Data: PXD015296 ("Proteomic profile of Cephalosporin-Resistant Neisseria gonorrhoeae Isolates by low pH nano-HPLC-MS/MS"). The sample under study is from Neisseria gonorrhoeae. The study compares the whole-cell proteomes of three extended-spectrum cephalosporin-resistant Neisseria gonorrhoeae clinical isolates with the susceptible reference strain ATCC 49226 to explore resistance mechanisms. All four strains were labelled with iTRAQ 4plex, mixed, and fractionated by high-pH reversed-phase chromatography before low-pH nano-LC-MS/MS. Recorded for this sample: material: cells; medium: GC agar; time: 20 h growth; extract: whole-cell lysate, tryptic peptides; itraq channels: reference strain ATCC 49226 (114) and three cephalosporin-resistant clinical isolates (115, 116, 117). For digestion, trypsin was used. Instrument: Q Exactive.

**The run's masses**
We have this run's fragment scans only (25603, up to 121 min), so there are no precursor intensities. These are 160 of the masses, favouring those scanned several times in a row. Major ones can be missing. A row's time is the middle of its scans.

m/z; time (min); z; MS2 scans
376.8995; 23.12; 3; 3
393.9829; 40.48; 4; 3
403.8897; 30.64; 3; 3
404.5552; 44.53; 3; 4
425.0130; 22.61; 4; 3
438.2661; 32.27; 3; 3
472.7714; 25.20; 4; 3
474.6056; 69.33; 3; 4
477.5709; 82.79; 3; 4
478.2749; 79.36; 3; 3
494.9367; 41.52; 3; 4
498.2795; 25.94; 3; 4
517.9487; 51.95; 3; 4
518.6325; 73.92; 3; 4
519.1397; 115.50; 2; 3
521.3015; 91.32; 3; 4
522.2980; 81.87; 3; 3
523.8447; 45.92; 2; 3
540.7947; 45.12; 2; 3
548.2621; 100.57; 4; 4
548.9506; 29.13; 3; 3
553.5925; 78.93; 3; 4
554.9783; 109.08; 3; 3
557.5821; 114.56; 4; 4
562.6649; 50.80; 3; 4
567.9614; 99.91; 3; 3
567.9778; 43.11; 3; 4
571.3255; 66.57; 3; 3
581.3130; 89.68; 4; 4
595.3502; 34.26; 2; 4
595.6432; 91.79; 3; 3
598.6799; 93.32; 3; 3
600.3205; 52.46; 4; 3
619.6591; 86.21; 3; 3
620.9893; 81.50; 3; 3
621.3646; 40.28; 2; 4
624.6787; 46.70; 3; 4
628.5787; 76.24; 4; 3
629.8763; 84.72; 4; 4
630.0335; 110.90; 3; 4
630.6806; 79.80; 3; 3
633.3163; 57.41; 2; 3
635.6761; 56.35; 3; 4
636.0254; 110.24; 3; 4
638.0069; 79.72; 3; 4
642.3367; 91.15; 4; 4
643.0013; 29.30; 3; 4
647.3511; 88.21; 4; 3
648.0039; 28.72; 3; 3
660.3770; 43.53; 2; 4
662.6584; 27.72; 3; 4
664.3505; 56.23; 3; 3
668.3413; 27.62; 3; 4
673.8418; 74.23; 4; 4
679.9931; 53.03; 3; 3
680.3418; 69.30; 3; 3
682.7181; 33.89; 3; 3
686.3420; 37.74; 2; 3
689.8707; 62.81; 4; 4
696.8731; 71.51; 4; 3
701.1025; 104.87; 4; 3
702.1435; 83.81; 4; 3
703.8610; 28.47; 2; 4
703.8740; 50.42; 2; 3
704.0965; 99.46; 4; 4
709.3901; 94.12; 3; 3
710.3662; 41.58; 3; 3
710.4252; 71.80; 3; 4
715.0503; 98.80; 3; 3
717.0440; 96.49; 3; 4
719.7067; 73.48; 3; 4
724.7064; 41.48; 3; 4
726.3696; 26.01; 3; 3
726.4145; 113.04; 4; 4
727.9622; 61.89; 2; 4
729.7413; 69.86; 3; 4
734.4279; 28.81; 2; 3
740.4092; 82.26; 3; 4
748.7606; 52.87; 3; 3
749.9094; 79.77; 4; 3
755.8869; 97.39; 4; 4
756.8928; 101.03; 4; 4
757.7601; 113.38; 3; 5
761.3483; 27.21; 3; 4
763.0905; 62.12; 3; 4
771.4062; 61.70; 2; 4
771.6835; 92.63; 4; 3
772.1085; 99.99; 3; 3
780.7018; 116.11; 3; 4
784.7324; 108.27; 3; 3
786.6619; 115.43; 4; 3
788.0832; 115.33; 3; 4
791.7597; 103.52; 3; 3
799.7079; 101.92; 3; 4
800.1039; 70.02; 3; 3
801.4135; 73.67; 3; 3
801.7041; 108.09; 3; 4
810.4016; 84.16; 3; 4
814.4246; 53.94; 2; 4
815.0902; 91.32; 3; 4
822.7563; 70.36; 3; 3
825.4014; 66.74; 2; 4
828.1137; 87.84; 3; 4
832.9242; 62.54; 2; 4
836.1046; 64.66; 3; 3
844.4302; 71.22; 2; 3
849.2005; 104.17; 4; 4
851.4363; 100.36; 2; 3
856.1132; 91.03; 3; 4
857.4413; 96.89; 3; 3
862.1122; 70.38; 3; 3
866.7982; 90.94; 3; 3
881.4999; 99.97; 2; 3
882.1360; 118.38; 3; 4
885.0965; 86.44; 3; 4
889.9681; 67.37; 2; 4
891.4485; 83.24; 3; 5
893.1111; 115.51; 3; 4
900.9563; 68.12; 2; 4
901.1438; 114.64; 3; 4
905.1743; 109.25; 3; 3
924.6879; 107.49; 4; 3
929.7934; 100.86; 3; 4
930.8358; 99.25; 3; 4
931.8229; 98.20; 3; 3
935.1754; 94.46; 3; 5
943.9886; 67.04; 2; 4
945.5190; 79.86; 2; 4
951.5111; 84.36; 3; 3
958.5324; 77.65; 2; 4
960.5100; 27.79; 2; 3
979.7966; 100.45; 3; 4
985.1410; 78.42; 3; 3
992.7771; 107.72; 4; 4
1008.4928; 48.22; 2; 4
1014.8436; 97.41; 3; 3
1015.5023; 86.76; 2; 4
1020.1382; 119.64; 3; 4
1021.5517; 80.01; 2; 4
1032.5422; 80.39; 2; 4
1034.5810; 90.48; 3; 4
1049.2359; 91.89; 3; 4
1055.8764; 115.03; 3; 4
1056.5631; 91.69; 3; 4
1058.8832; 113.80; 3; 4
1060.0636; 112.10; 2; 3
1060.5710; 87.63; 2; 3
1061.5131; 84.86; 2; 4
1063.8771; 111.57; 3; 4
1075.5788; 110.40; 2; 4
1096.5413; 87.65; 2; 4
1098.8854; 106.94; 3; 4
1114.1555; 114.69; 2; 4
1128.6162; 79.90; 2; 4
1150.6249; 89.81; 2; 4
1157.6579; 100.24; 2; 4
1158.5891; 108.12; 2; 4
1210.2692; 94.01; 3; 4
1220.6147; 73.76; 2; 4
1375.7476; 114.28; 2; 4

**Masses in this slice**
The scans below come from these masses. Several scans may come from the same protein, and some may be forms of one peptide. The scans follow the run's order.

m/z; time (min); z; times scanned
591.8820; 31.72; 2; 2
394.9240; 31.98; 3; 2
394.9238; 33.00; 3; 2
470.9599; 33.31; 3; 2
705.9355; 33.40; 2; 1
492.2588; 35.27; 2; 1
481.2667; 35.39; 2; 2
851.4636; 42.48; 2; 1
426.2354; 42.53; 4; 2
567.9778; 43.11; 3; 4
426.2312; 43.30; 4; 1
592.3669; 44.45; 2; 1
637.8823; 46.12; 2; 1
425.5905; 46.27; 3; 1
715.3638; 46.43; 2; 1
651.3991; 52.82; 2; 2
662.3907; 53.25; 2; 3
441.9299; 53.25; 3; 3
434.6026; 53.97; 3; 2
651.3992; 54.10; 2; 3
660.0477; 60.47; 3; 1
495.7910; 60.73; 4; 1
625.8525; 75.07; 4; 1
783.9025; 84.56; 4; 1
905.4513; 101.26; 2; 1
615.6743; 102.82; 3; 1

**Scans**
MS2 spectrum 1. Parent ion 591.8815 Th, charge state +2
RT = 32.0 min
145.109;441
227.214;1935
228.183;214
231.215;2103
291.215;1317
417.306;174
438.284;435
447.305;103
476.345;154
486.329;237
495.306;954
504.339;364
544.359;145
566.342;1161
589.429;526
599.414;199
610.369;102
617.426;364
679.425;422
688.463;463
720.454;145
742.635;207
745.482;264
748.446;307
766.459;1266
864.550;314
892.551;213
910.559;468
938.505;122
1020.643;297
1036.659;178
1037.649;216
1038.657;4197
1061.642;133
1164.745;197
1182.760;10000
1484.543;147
Peptide call: [iTRAQ4plex]-K[iTRAQ4plex]SIAGFK[iTRAQ4plex] [99%]
Annotation:
intact tag	145.11
y1	291.22
b1	417.31
y2	438.28
a2	476.35
b2-H2O	486.33
y3	495.31
b2	504.34
y4	566.34
a3	589.43
b3-H2O	599.41
b3	617.43
y5	679.43
b4	688.46
b5	745.48
y6-H2O	748.45
y6	766.46
a6	864.55
b6	892.55
p	1182.76

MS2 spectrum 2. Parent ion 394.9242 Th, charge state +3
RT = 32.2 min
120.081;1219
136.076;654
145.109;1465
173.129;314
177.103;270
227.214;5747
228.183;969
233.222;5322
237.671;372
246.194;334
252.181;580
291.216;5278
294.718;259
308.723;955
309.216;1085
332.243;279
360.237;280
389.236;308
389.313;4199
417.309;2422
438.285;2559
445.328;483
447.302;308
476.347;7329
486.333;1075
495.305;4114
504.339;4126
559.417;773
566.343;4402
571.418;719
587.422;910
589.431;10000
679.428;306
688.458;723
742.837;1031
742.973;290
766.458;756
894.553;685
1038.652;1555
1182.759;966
The same neutral mass as scan 1, in a different charge state and at about the same time. The peaks in common include scan 1's b2, b4, y1, y2, y3, y4, y5 and y6.
Peptide call: [iTRAQ4plex]-K[iTRAQ4plex]SIAGFK[iTRAQ4plex] [99%]
Annotation:
immonium F	120.08
intact tag	145.11
y1	291.22
b3^2+	309.22
a1	389.31
b1	417.31
y2	438.29
a2	476.35
b2-H2O	486.33
y3	495.31
b2	504.34
y4	566.34
a3	589.43
y5	679.43
b4	688.46
y6	766.46
p	1182.76

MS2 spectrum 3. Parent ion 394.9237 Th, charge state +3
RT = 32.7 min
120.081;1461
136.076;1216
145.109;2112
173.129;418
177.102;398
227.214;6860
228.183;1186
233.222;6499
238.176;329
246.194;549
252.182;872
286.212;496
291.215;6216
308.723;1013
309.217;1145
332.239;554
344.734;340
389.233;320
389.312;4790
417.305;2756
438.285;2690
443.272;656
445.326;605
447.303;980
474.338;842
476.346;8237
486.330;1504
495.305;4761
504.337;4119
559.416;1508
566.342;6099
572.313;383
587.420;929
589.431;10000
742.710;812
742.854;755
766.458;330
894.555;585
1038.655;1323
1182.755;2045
The same neutral mass as scan 1, at another charge. Shared peaks include that scan's b1, b2, y1, y2, y3, y4 and y6.
Peptide call: [iTRAQ4plex]-K[iTRAQ4plex]SIAGFK[iTRAQ4plex] [99%]
Annotation:
immonium F	120.08
intact tag	145.11
y1	291.22
b3^2+	309.22
b4^2+	344.73
a1	389.31
b1	417.31
y2	438.29
a2	476.35
b2-H2O	486.33
y3	495.31
b2	504.34
y4	566.34
a3	589.43
y6	766.46
p	1182.76

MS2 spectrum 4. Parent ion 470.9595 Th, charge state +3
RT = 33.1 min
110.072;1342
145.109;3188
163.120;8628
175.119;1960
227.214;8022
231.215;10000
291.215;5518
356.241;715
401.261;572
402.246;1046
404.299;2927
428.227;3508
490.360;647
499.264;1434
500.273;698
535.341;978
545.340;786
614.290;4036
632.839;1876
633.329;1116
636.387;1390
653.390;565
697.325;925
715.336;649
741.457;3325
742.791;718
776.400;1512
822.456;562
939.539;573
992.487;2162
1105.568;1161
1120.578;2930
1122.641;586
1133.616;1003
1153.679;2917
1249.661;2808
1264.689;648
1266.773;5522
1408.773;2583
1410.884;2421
Peptide call: [iTRAQ4plex]-IAGQRPVVTVAR [90%]
Annotation:
intact tag	145.11
y1	175.12
y5	545.34
b5-NH3	653.39
y7	741.46
y11	1153.68

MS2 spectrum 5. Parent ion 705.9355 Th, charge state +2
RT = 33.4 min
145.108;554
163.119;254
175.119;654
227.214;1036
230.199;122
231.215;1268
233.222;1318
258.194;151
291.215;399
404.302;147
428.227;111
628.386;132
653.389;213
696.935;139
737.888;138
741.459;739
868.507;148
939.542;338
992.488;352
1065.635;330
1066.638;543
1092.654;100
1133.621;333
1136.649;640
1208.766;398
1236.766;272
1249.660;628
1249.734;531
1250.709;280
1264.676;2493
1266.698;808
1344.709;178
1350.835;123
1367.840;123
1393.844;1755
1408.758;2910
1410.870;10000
Peptide call: [iTRAQ4plex]-IAGQRPVVTVAR [90%]
Annotation:
intact tag	145.11
y1	175.12
a1	230.20
b1	258.19
b5-NH3	653.39
p-H2O^2+	696.94
y7	741.46
y10-NH3	1065.64
b9	1066.64
y11-NH3	1136.65
a11	1208.77
b11	1236.77
p	1410.87

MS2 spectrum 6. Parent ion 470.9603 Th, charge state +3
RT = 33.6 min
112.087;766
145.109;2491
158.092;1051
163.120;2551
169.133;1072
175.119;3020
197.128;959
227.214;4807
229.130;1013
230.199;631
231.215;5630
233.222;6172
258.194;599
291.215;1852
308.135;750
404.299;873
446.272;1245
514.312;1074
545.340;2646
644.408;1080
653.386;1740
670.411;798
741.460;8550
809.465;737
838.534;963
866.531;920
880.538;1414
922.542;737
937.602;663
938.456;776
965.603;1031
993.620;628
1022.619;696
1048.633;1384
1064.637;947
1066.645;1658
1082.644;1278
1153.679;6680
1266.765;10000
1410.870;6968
Same precursor as scan 4. Recurring here: scan 4's y1, y5, y7 and y11.
Peptide call: [iTRAQ4plex]-IAGQRPVVTVAR [99%]
Annotation:
immonium R-NH3	112.09
intact tag	145.11
y1-NH3	158.09
int. PV-CO	169.13
y1	175.12
int. PV	197.13
y2-NH3	229.13
a1	230.20
b1	258.19
y4	446.27
b4	514.31
y5	545.34
y6	644.41
b5-NH3	653.39
b5	670.41
y7	741.46
a7	838.53
b7	866.53
y8-NH3	880.54
a8	937.60
b8	965.60
b9-H2O	1048.63
y10-H2O	1064.64
b9	1066.65
y10	1082.64
y11	1153.68
p	1410.87

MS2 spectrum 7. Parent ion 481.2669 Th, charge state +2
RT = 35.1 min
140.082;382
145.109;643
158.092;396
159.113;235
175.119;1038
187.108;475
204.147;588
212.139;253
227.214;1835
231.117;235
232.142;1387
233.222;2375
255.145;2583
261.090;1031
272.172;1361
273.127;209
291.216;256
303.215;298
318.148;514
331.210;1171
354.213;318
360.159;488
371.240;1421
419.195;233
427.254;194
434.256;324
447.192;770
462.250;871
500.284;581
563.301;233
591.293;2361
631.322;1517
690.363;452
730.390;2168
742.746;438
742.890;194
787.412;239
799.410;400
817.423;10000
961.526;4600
Peptide call: [iTRAQ4plex]-SVMEVPR [99%]
Annotation:
intact tag	145.11
y1-NH3	158.09
y1	175.12
a1	204.15
int. VM	231.12
b1	232.14
y2-NH3	255.15
int. ME	261.09
y2	272.17
a2	303.22
b2	331.21
y3-NH3	354.21
int. VME	360.16
y3	371.24
a3	434.26
b3	462.25
y4	500.28
a4	563.30
b4	591.29
y5	631.32
b5	690.36
y6	730.39
b6	787.41
p	961.53

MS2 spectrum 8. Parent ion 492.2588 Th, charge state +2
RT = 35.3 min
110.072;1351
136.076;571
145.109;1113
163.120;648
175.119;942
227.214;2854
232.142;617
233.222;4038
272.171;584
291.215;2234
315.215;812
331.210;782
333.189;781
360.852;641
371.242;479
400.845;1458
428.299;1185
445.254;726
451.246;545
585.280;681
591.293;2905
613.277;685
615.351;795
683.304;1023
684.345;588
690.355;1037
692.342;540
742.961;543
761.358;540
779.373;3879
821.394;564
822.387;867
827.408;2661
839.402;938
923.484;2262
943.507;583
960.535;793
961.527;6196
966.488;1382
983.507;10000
Peptide call: [iTRAQ4plex]-SVMEVPR and a sodium ion in place of a proton (+21.982 Da), position not fixed by the fragments [40%]
Annotation:
intact tag	145.11
y1	175.12
b1	232.14
y2	272.17
b2	331.21
y3	371.24
a4	585.28
b4	613.28
p	983.51

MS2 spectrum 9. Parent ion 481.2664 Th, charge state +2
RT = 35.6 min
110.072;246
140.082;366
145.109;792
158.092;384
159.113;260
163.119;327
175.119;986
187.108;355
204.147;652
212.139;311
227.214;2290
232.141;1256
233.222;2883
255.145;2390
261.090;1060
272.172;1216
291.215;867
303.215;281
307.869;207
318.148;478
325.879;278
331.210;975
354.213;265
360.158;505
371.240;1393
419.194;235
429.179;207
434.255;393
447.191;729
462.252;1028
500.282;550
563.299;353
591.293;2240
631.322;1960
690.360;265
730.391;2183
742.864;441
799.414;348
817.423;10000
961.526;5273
The same precursor as scan 7. The peaks in common include scan 7's b4, b5, y1, y2, y3, y4, y5 and y6.
Peptide call: [iTRAQ4plex]-SVMEVPR [99%]
Annotation:
intact tag	145.11
y1-NH3	158.09
y1	175.12
a1	204.15
b1	232.14
y2-NH3	255.15
y2	272.17
a2	303.22
b2	331.21
y3-NH3	354.21
int. VME	360.16
y3	371.24
a3	434.26
b3	462.25
y4	500.28
a4	563.30
b4	591.29
y5	631.32
b5	690.36
y6	730.39
p	961.53

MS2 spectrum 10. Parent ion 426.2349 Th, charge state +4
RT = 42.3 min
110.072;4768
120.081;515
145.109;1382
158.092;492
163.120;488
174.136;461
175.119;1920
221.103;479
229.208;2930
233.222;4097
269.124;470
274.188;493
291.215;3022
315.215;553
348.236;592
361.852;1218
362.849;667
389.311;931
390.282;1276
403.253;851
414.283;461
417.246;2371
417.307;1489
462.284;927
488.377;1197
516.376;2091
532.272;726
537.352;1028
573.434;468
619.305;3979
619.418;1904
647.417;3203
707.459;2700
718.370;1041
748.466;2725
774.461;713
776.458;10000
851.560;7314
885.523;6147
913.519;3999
Peptide call: [iTRAQ4plex]-K[iTRAQ4plex]VMEHAVSDLER [99%]
Annotation:
immonium H	110.07
intact tag	145.11
y1-NH3	158.09
y1	175.12
a1	389.31
y3	417.25
b1	417.31
a2	488.38
b2	516.38
y4	532.27
y5	619.31
a3	619.42
b3	647.42
y6	718.37
a4	748.47
b4	776.46
a5	885.52
b5	913.52

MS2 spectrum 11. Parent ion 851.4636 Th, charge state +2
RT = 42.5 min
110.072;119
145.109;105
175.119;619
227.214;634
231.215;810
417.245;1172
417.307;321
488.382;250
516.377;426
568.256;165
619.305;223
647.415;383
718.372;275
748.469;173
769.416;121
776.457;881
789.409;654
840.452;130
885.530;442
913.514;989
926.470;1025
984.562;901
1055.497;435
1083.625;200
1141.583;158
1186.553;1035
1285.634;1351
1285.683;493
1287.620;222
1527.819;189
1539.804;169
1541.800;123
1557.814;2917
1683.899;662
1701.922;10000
The same neutral mass as scan 10, at another charge and at about the same time. Recurring here: that scan's b2, b3, b4, b5, y1, y3, y5 and y6.
Peptide call: [iTRAQ4plex]-K[iTRAQ4plex]VMEHAVSDLER [99%]
Annotation:
immonium H	110.07
intact tag	145.11
y1	175.12
y3	417.25
b1	417.31
a2	488.38
b2	516.38
y5	619.31
b3	647.42
y6	718.37
b4	776.46
y7	789.41
b5	913.51
y8	926.47
b6	984.56
b7	1083.63
y10	1186.55
y11	1285.63
b9	1285.68
b11	1527.82
p	1701.92

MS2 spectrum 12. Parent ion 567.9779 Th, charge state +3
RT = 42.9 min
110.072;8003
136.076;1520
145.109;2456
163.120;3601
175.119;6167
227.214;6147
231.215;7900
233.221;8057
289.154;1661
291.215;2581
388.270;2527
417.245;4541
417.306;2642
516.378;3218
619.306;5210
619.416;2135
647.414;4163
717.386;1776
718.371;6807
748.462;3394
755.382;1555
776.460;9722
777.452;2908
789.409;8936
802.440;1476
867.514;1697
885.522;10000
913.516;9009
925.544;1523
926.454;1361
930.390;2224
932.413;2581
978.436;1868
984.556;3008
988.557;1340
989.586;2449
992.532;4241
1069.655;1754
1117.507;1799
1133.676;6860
Same neutral mass as scan 11, in a different charge state and at about the same time. Recurring here: scan 11's b4, b5, b6, y1, y3, y5, y6 and y7.
Peptide call: [iTRAQ4plex]-K[iTRAQ4plex]VMEHAVSDLER [99%]
Annotation:
immonium H	110.07
intact tag	145.11
y1	175.12
y3	417.25
b1	417.31
b2	516.38
y5	619.31
a3	619.42
b3	647.41
y6	718.37
a4	748.46
b4	776.46
y7	789.41
a5	885.52
b5	913.52
b6	984.56

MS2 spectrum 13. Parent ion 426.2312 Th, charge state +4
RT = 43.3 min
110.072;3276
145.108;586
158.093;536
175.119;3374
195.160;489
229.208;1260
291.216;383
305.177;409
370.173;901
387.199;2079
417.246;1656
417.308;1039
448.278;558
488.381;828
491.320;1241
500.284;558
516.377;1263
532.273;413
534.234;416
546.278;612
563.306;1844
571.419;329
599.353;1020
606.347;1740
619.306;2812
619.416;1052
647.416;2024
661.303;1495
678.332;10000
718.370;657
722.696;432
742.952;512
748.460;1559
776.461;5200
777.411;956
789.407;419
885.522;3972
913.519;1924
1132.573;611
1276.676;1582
Same precursor as scan 10. The peaks in common include that scan's b3, b4, b5, y1, y3, y4, y5 and y6.
Peptide call: [iTRAQ4plex]-K[iTRAQ4plex]VMEHAVSDLER [90%]
Annotation:
immonium H	110.07
intact tag	145.11
y1-NH3	158.09
y1	175.12
b5^3+	305.18
y3	417.25
b1	417.31
a2	488.38
b2	516.38
y4	532.27
y5	619.31
a3	619.42
b3	647.42
y6	718.37
a4	748.46
b4	776.46
y7	789.41
a5	885.52
b5	913.52
Further peaks fit a co-eluting peptide: [iTRAQ4plex]-FRDDVLPDR, charge 3, m/z 426.23; its peaks: y3 387.20, b2 448.28, y4 500.28, b3 563.31, y5 599.35, b4 678.33

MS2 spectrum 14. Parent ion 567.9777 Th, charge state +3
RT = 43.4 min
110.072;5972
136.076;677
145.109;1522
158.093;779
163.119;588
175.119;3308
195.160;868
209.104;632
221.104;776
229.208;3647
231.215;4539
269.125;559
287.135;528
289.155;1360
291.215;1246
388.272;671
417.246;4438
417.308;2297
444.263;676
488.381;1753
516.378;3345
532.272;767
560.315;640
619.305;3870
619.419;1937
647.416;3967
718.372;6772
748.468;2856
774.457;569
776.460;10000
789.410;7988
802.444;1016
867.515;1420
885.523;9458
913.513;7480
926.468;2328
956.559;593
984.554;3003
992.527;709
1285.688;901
Same precursor as scan 12. Shared peaks include scan 12's b4, b5, b6, y1, y3, y5, y6 and y7.
Peptide call: [iTRAQ4plex]-K[iTRAQ4plex]VMEHAVSDLER [99%]
Annotation:
immonium H	110.07
intact tag	145.11
y1-NH3	158.09
y1	175.12
int. HA	209.10
y2-NH3	287.14
y3	417.25
b1	417.31
a2	488.38
b2	516.38
y4	532.27
y5	619.31
a3	619.42
b3	647.42
y6	718.37
a4	748.47
b4	776.46
y7	789.41
a5	885.52
b5	913.51
y8	926.47
a6	956.56
b6	984.55
b9	1285.69

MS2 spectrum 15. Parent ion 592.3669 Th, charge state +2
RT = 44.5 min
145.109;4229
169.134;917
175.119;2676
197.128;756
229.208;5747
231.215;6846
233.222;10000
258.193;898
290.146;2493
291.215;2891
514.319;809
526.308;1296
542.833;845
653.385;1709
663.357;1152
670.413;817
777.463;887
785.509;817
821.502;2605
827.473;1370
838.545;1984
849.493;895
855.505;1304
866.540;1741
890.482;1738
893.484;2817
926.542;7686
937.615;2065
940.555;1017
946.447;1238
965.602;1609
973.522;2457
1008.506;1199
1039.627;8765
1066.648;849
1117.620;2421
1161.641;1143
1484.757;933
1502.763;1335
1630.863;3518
Compared with scan 6, the neutral mass is about 227.14 Da lighter. Recurring here: scan 6's b1, b5, b7, b8 and b9. Shifted by that mass: scan 6's y10 to 855.51 (y8 here), y11 to 926.54 (y9 here).
Peptide call: [iTRAQ4plex]-IAGQRPVVTV [99%]
Annotation:
intact tag	145.11
b1	258.19
b5-NH3	653.39
b5	670.41
y8	855.51
b7	866.54
y9	926.54
b8	965.60
b9	1066.65

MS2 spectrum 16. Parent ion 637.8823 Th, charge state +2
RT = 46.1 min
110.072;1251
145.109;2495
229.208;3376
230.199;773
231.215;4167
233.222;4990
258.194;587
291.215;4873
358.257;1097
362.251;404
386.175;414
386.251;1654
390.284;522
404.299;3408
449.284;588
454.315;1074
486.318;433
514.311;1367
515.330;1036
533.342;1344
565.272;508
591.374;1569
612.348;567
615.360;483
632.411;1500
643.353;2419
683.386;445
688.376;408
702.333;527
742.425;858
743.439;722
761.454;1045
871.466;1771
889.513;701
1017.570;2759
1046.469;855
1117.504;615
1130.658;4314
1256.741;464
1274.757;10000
Peptide call: [iTRAQ4plex]-LGAQEVELK[iTRAQ4plex] [99%]
Annotation:
intact tag	145.11
a1	230.20
b1	258.19
y1	291.22
a3	358.26
b3	386.25
y2	404.30
a4	486.32
b4	514.31
y3-H2O	515.33
y3	533.34
a5	615.36
y4	632.41
b5	643.35
b6	742.43
y5-H2O	743.44
y5	761.45
b7	871.47
y6	889.51
y8	1017.57
p	1274.76

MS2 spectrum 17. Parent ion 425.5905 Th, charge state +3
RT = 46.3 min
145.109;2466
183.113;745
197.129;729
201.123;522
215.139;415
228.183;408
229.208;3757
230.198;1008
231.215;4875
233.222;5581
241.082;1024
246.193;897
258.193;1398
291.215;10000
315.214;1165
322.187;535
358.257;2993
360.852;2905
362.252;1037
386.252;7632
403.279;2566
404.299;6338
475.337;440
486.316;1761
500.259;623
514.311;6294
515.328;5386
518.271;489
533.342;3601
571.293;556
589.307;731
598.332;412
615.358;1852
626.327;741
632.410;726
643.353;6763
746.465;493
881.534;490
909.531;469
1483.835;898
The same neutral mass as scan 16, at another charge and at about the same time. Recurring here: scan 16's b1, b3, b4, b5, y1, y2, y3 and y4.
Peptide call: [iTRAQ4plex]-LGAQEVELK[iTRAQ4plex] [99%]
Annotation:
intact tag	145.11
a1	230.20
b1	258.19
y1	291.22
b2	315.21
a3	358.26
b3	386.25
y2	404.30
a4	486.32
b4	514.31
y3-H2O	515.33
y3	533.34
a5	615.36
b5-NH3	626.33
y4	632.41
b5	643.35

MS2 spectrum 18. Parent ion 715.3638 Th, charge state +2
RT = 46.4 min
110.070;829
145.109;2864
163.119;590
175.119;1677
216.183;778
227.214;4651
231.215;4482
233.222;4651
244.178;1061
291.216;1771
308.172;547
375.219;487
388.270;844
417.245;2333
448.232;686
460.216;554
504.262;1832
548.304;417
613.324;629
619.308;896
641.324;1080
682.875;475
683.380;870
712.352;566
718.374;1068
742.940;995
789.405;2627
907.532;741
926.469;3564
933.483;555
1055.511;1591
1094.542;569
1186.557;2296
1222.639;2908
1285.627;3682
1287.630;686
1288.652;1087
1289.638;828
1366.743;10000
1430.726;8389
Compared with scan 13, this peptide measures about 272.18 Da lighter. The peaks in common include scan 13's y1, y3, y5, y6 and y7. Shifted by that mass: that scan's b5 to 641.32 (b4 here).
Peptide call: [iTRAQ4plex]-VMEHAVSDLER [99%]
Annotation:
immonium H	110.07
intact tag	145.11
y1	175.12
a1	216.18
b1	244.18
int. HAV	308.17
b2	375.22
y3	417.25
b3	504.26
a4	613.32
y5	619.31
b4	641.32
b5	712.35
y6	718.37
y7	789.41
y8	926.47
y9	1055.51
y10	1186.56

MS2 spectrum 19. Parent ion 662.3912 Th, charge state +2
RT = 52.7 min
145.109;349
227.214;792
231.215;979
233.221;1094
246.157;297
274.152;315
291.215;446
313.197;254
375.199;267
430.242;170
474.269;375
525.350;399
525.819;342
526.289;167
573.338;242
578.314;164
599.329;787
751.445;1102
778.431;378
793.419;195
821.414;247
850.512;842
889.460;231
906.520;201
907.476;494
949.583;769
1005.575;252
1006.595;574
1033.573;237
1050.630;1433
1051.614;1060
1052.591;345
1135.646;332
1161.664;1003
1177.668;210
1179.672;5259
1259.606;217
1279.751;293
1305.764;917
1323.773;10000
Peptide call: [iTRAQ4plex]-ETVVPELVK[iTRAQ4plex] + a sodium ion in place of a proton (+21.982 Da) (site open) [90%]
Annotation:
intact tag	145.11
a1	246.16
b1	274.15
y1	291.22
b2	375.20
b3	474.27
y8^2+	525.82
b4	573.34
y5	751.45
a6	793.42
b6	821.41
y6	850.51
y7	949.58
a8	1005.58
b8	1033.57
y8	1050.63
p	1323.77

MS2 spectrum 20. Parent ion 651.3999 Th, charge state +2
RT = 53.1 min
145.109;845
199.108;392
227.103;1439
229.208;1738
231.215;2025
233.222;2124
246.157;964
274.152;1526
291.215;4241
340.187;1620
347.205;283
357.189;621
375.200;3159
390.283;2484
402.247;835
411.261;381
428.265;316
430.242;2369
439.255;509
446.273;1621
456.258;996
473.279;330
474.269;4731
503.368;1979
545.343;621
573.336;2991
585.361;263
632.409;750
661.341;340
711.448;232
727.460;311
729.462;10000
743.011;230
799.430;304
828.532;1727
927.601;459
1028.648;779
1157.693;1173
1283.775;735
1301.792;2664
Relative to scan 19, the neutral mass is about 21.98 Da lighter. The peaks in common include that scan's b1, b2, b3, b4 and y1. Shifted by that mass: that scan's b6 to 799.43, y5 to 729.46, y6 to 828.53, y7 to 927.60, y8 to 1028.65.
Peptide call: [iTRAQ4plex]-ETVVPELVK[iTRAQ4plex] [99%]
Annotation:
intact tag	145.11
int. PE-CO	199.11
int. PE	227.10
a1	246.16
b1	274.15
y1	291.22
int. PEL	340.19
a2	347.21
b2-H2O	357.19
b2	375.20
y2	390.28
int. VPEL	439.26
a3	446.27
b3-H2O	456.26
b3	474.27
y3	503.37
a4	545.34
b4	573.34
y4	632.41
y5-H2O	711.45
y5	729.46
b6	799.43
y6	828.53
y7	927.60
y8	1028.65
p	1301.79

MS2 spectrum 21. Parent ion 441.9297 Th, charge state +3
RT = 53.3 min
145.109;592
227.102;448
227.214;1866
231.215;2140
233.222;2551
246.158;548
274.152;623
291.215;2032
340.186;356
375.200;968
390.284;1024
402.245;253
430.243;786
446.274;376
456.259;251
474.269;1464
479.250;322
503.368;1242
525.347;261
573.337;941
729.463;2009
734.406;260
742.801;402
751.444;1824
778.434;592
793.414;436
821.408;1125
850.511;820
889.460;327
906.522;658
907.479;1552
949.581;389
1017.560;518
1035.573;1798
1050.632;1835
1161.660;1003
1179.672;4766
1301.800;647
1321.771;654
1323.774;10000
The same neutral mass as scan 19, at another charge. The peaks in common include scan 19's b3, b4, b6, y1, y5, y6, y7 and y8.
Peptide call: [iTRAQ4plex]-ETVVPELVK[iTRAQ4plex] with a sodium ion in place of a proton (+21.982 Da); the site is not settled [90%]
Annotation:
intact tag	145.11
a1	246.16
b1	274.15
y1	291.22
b2	375.20
y2	390.28
a3	446.27
b3-H2O	456.26
b3	474.27
y3	503.37
b4	573.34
y5	751.44
a6	793.41
b6	821.41
y6	850.51
y7	949.58
y8	1050.63
p	1323.77

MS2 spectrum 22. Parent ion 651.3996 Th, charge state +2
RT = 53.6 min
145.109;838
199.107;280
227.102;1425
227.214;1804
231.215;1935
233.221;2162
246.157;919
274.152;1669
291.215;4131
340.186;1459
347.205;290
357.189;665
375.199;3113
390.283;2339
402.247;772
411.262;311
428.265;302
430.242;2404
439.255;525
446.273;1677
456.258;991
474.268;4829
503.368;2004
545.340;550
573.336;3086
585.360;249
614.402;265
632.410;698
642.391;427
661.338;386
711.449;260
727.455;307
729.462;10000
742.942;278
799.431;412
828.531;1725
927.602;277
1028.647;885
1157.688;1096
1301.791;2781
The same precursor as scan 20. The peaks in common include scan 20's y1, y2, y3, y4, y5, y6, y7 and y8.
Peptide call: [iTRAQ4plex]-ETVVPELVK[iTRAQ4plex] [99%]
Annotation:
intact tag	145.11
int. PE-CO	199.11
int. PE	227.10
a1	246.16
b1	274.15
y1	291.22
int. PEL	340.19
a2	347.21
b2-H2O	357.19
b2	375.20
y2	390.28
int. VPEL	439.26
a3	446.27
b3-H2O	456.26
b3	474.27
y3	503.37
a4	545.34
b4	573.34
y4-H2O	614.40
y4	632.41
p-H2O^2+	642.39
y5-H2O	711.45
y5	729.46
b6	799.43
y6	828.53
y7	927.60
y8	1028.65
p	1301.79

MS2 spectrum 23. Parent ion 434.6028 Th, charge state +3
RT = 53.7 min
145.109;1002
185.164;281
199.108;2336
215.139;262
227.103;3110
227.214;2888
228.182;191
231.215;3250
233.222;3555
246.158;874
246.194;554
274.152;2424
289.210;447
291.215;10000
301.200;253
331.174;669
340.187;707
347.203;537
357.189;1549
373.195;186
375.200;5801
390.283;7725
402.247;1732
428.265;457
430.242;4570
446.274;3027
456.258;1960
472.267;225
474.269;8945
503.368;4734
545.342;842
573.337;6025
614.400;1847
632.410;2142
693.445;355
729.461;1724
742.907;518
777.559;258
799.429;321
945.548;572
The same neutral mass as scan 20, in a different charge state. Recurring here: that scan's b3, b4, b6, y1, y2, y3, y4 and y5.
Peptide call: [iTRAQ4plex]-ETVVPELVK[iTRAQ4plex] [99%]
Annotation:
intact tag	145.11
int. PE-CO	199.11
int. PE	227.10
a1	246.16
b1	274.15
y1	291.22
int. PEL	340.19
a2	347.20
b2-H2O	357.19
b2	375.20
y2	390.28
a3	446.27
b3-H2O	456.26
b3	474.27
y3	503.37
a4	545.34
b4	573.34
y4-H2O	614.40
y4	632.41
y5	729.46
b6	799.43

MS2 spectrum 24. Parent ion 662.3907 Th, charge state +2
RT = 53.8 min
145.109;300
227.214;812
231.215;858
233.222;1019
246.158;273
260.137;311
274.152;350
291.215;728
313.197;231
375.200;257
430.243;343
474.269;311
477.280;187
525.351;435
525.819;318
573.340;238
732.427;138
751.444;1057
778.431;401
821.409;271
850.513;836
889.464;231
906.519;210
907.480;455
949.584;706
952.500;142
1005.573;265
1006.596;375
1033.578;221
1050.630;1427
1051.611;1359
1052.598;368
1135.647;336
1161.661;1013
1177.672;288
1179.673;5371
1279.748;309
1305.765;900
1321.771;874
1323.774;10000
Same neutral mass as scan 21, at another charge. Recurring here: that scan's b3, b4, b6, y1, y5, y6, y7 and y8.
Peptide call: [iTRAQ4plex]-ETVVPELVK[iTRAQ4plex] with a sodium ion in place of a proton (+21.982 Da); the site is not settled [90%]
Annotation:
intact tag	145.11
a1	246.16
b1	274.15
y1	291.22
b2	375.20
b3	474.27
y8^2+	525.82
b4	573.34
y5	751.44
b6	821.41
y6	850.51
y7	949.58
y8	1050.63
p	1323.77

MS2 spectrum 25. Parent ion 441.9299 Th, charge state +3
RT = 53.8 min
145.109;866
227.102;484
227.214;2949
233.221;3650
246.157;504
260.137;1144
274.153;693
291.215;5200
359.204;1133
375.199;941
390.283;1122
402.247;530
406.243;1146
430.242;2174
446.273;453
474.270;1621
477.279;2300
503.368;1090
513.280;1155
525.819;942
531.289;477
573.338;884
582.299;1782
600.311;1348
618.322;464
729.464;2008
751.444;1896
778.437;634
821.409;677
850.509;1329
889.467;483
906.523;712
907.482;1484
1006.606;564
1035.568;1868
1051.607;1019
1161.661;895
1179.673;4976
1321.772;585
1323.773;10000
The same neutral mass as scan 19, at another charge. The peaks in common include that scan's b2, b3, b4, b6, y1, y5, y6 and y8^2+.
Peptide call: [iTRAQ4plex]-ETVVPELVK[iTRAQ4plex], carrying a sodium ion in place of a proton (+21.982 Da) at an undetermined site [90%]
Annotation:
intact tag	145.11
a1	246.16
b1	274.15
y1	291.22
b2	375.20
y2	390.28
a3	446.27
b3	474.27
y3	503.37
y8^2+	525.82
b4	573.34
y5	751.44
b6	821.41
y6	850.51
p	1323.77

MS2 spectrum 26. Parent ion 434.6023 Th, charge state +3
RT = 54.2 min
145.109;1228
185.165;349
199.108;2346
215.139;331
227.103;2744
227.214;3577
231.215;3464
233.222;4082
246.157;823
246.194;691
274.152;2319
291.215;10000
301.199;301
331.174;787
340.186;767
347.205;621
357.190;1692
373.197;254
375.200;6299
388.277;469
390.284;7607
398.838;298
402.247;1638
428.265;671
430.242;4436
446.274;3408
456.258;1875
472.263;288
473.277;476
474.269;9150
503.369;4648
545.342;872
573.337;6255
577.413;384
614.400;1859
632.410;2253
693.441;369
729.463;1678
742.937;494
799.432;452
The same neutral mass as scan 20, in a different charge state. The peaks in common include that scan's b3, b4, b6, y1, y2, y3, y4 and y5.
Peptide call: [iTRAQ4plex]-ETVVPELVK[iTRAQ4plex] [99%]
Annotation:
intact tag	145.11
int. PE-CO	199.11
int. PE	227.10
a1	246.16
b1	274.15
y1	291.22
int. PEL	340.19
a2	347.21
b2-H2O	357.19
b2	375.20
y2	390.28
a3	446.27
b3-H2O	456.26
b3	474.27
y3	503.37
a4	545.34
b4	573.34
y4-H2O	614.40
y4	632.41
y5	729.46
b6	799.43

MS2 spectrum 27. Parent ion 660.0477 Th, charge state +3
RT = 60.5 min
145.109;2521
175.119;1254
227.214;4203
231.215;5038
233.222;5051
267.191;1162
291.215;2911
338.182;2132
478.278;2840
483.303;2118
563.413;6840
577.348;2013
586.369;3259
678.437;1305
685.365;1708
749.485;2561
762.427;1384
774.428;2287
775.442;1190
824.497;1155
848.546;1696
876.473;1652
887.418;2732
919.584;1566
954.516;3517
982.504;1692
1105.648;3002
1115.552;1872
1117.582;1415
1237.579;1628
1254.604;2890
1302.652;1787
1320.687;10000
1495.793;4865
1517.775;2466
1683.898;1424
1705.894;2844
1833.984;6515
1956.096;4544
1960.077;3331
Peptide call: [iTRAQ4plex]-ITLNMGVGEAVADK[iTRAQ4plex]K[iTRAQ4plex] [99%]
Annotation:
intact tag	145.11
y1	291.22
y2	563.41
b4	586.37
y3	678.44
b6	774.43
y5	848.55
y6	919.58
y8	1105.65

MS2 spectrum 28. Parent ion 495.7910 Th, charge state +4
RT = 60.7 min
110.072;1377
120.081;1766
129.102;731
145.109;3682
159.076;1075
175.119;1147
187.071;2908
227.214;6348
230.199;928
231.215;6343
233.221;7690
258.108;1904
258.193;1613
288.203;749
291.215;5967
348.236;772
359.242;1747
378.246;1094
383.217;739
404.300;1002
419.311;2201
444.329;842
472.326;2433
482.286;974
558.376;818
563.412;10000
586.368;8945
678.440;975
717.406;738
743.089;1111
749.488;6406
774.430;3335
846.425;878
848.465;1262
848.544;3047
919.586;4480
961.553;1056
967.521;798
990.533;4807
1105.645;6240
Peptide call: [iTRAQ4plex]-ITLNMGVGEAVADK[iTRAQ4plex]K[iTRAQ4plex] via the M+2 peak [99%]
Annotation:
intact tag	145.11
int. GE-CO	159.08
int. GE	187.07
a1	230.20
int. GEA	258.11
b1	258.19
y1	291.22
b2	359.24
a3	444.33
b3	472.33
a4	558.38
y2	563.41
b4	586.37
y3	678.44
b5	717.41
b6	774.43
y5	848.54
y6	919.59
y8	1105.65

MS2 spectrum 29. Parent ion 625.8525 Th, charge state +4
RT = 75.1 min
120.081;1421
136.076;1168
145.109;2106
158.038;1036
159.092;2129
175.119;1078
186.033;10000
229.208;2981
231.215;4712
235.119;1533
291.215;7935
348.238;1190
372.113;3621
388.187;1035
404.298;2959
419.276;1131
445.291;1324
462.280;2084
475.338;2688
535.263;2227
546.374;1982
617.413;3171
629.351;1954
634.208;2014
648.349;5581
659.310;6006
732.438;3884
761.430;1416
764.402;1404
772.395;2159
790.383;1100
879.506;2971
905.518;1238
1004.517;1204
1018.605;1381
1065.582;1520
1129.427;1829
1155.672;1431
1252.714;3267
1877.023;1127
Peptide call: [iTRAQ4plex]-GDYLGGTVQVIPHITDEIK[iTRAQ4plex]R via the M+1 peak [90%]
Annotation:
immonium Y	136.08
intact tag	145.11
y1	175.12
b7-H2O	790.38
y6	905.52
y7	1018.61
y9	1252.71

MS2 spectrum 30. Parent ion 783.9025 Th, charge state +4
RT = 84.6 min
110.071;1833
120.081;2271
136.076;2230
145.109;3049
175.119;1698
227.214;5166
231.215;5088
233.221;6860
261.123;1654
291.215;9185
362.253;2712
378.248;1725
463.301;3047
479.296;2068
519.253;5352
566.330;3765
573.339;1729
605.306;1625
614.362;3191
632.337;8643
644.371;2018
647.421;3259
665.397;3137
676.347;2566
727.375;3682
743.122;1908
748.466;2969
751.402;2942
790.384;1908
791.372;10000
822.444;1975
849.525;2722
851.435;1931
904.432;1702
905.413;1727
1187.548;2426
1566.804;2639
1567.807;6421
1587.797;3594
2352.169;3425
Peptide call: no reliable match

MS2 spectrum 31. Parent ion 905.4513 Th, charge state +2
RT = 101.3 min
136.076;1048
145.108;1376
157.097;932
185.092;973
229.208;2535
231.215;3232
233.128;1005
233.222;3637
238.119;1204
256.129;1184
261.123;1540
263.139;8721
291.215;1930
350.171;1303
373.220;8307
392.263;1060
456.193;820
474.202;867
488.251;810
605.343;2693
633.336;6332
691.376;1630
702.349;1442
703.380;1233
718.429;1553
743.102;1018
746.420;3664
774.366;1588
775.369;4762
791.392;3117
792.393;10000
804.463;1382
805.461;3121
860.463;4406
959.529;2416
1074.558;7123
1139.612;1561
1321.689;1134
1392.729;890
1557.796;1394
Peptide call: [iTRAQ4plex]-LDPYINVDPGTMSPF [99%]
Annotation:
immonium Y	136.08
intact tag	145.11
int. SP-CO	157.10
int. SP	185.09
int. PY-CO	233.13
int. PGT-H2O	238.12
int. PGT	256.13
int. PY	261.12
y2	263.14
y3	350.17
b2	373.22
int. PGTMS	474.20
int. PYIN	488.25
a4	605.34
b4	633.34
int. PYINVD	702.35
a5	718.43
b5	746.42
b6	860.46
b7	959.53
b8	1074.56

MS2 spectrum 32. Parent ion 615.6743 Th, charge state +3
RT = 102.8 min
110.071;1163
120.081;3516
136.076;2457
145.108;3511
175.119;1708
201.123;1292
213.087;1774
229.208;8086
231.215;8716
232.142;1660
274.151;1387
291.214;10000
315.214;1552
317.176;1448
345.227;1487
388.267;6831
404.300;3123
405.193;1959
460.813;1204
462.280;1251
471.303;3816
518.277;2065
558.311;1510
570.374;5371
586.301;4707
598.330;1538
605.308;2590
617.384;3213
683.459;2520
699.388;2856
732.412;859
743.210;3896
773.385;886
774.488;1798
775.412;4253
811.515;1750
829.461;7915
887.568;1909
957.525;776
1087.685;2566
Peptide call: [iTRAQ4plex]-EMLSIGLQPDILICR [99%]
Annotation:
intact tag	145.11
y1	175.12
b1	274.15
b2	405.19
b3	518.28
b4	605.31
y5	617.38
y6	732.41
b6	775.41
y7	829.46
y8	957.53

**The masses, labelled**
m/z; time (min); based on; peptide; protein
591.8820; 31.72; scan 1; [iTRAQ4plex]-K[iTRAQ4plex]SIAGFK[iTRAQ4plex]; rplE
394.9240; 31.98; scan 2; [iTRAQ4plex]-K[iTRAQ4plex]SIAGFK[iTRAQ4plex]; rplE
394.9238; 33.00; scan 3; [iTRAQ4plex]-K[iTRAQ4plex]SIAGFK[iTRAQ4plex]; rplE
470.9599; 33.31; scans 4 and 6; [iTRAQ4plex]-IAGQRPVVTVAR; rplE
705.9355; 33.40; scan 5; [iTRAQ4plex]-IAGQRPVVTVAR; rplE
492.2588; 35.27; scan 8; [iTRAQ4plex]-SVMEVPR with a sodium ion in place of a proton (+21.982 Da) (unlocalised) (only a guess); rplE, if the peptide is right
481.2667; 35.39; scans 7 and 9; [iTRAQ4plex]-SVMEVPR; rplE
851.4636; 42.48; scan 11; [iTRAQ4plex]-K[iTRAQ4plex]VMEHAVSDLER; rplE
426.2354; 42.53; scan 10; [iTRAQ4plex]-K[iTRAQ4plex]VMEHAVSDLER; rplE
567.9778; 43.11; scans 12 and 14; [iTRAQ4plex]-K[iTRAQ4plex]VMEHAVSDLER; rplE
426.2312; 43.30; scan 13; [iTRAQ4plex]-K[iTRAQ4plex]VMEHAVSDLER; rplE
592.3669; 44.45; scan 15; [iTRAQ4plex]-IAGQRPVVTV; rplE
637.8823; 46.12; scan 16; [iTRAQ4plex]-LGAQEVELK[iTRAQ4plex]; pyrG
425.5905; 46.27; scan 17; [iTRAQ4plex]-LGAQEVELK[iTRAQ4plex]; pyrG
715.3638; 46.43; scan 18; [iTRAQ4plex]-VMEHAVSDLER; rplE
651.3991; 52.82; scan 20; [iTRAQ4plex]-ETVVPELVK[iTRAQ4plex]; rplE
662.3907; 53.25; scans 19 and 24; [iTRAQ4plex]-ETVVPELVK[iTRAQ4plex] plus a sodium ion in place of a proton (+21.982 Da), site not determined; rplE
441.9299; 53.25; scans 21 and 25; [iTRAQ4plex]-ETVVPELVK[iTRAQ4plex] + a sodium ion in place of a proton (+21.982 Da) (site open); rplE
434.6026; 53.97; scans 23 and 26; [iTRAQ4plex]-ETVVPELVK[iTRAQ4plex]; rplE
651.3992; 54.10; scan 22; [iTRAQ4plex]-ETVVPELVK[iTRAQ4plex]; rplE
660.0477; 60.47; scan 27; [iTRAQ4plex]-ITLNMGVGEAVADK[iTRAQ4plex]K[iTRAQ4plex]; rplE
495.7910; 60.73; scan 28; [iTRAQ4plex]-ITLNMGVGEAVADK[iTRAQ4plex]K[iTRAQ4plex] via the M+2 peak; rplE
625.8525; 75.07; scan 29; [iTRAQ4plex]-GDYLGGTVQVIPHITDEIK[iTRAQ4plex]R via the M+1 peak; pyrG
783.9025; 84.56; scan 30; unassigned; -
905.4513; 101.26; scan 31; [iTRAQ4plex]-LDPYINVDPGTMSPF; pyrG
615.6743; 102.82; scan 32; [iTRAQ4plex]-EMLSIGLQPDILICR; pyrG

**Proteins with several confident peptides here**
- Scans 1, 2, 3, 4, 5, 6, 7, 9, 10, 11, 12, 13, 14, 15, 18, 19, 20, 21, 22, 23, 24, 25, 26, 27 and 28: 8 peptides of Large ribosomal subunit protein uL5 (rplE, Q5F5T9). These scans cover residues 10-18, 24-30 and 34-78 of its 179 residues. Scan 8 may belong here too.
- Scans 16, 17, 29, 31 and 32: 4 peptides of CTP synthase (pyrG, Q5F7G6). These scans cover residues 40-54, 105-124, 196-210 and 442-450 of its 544 residues.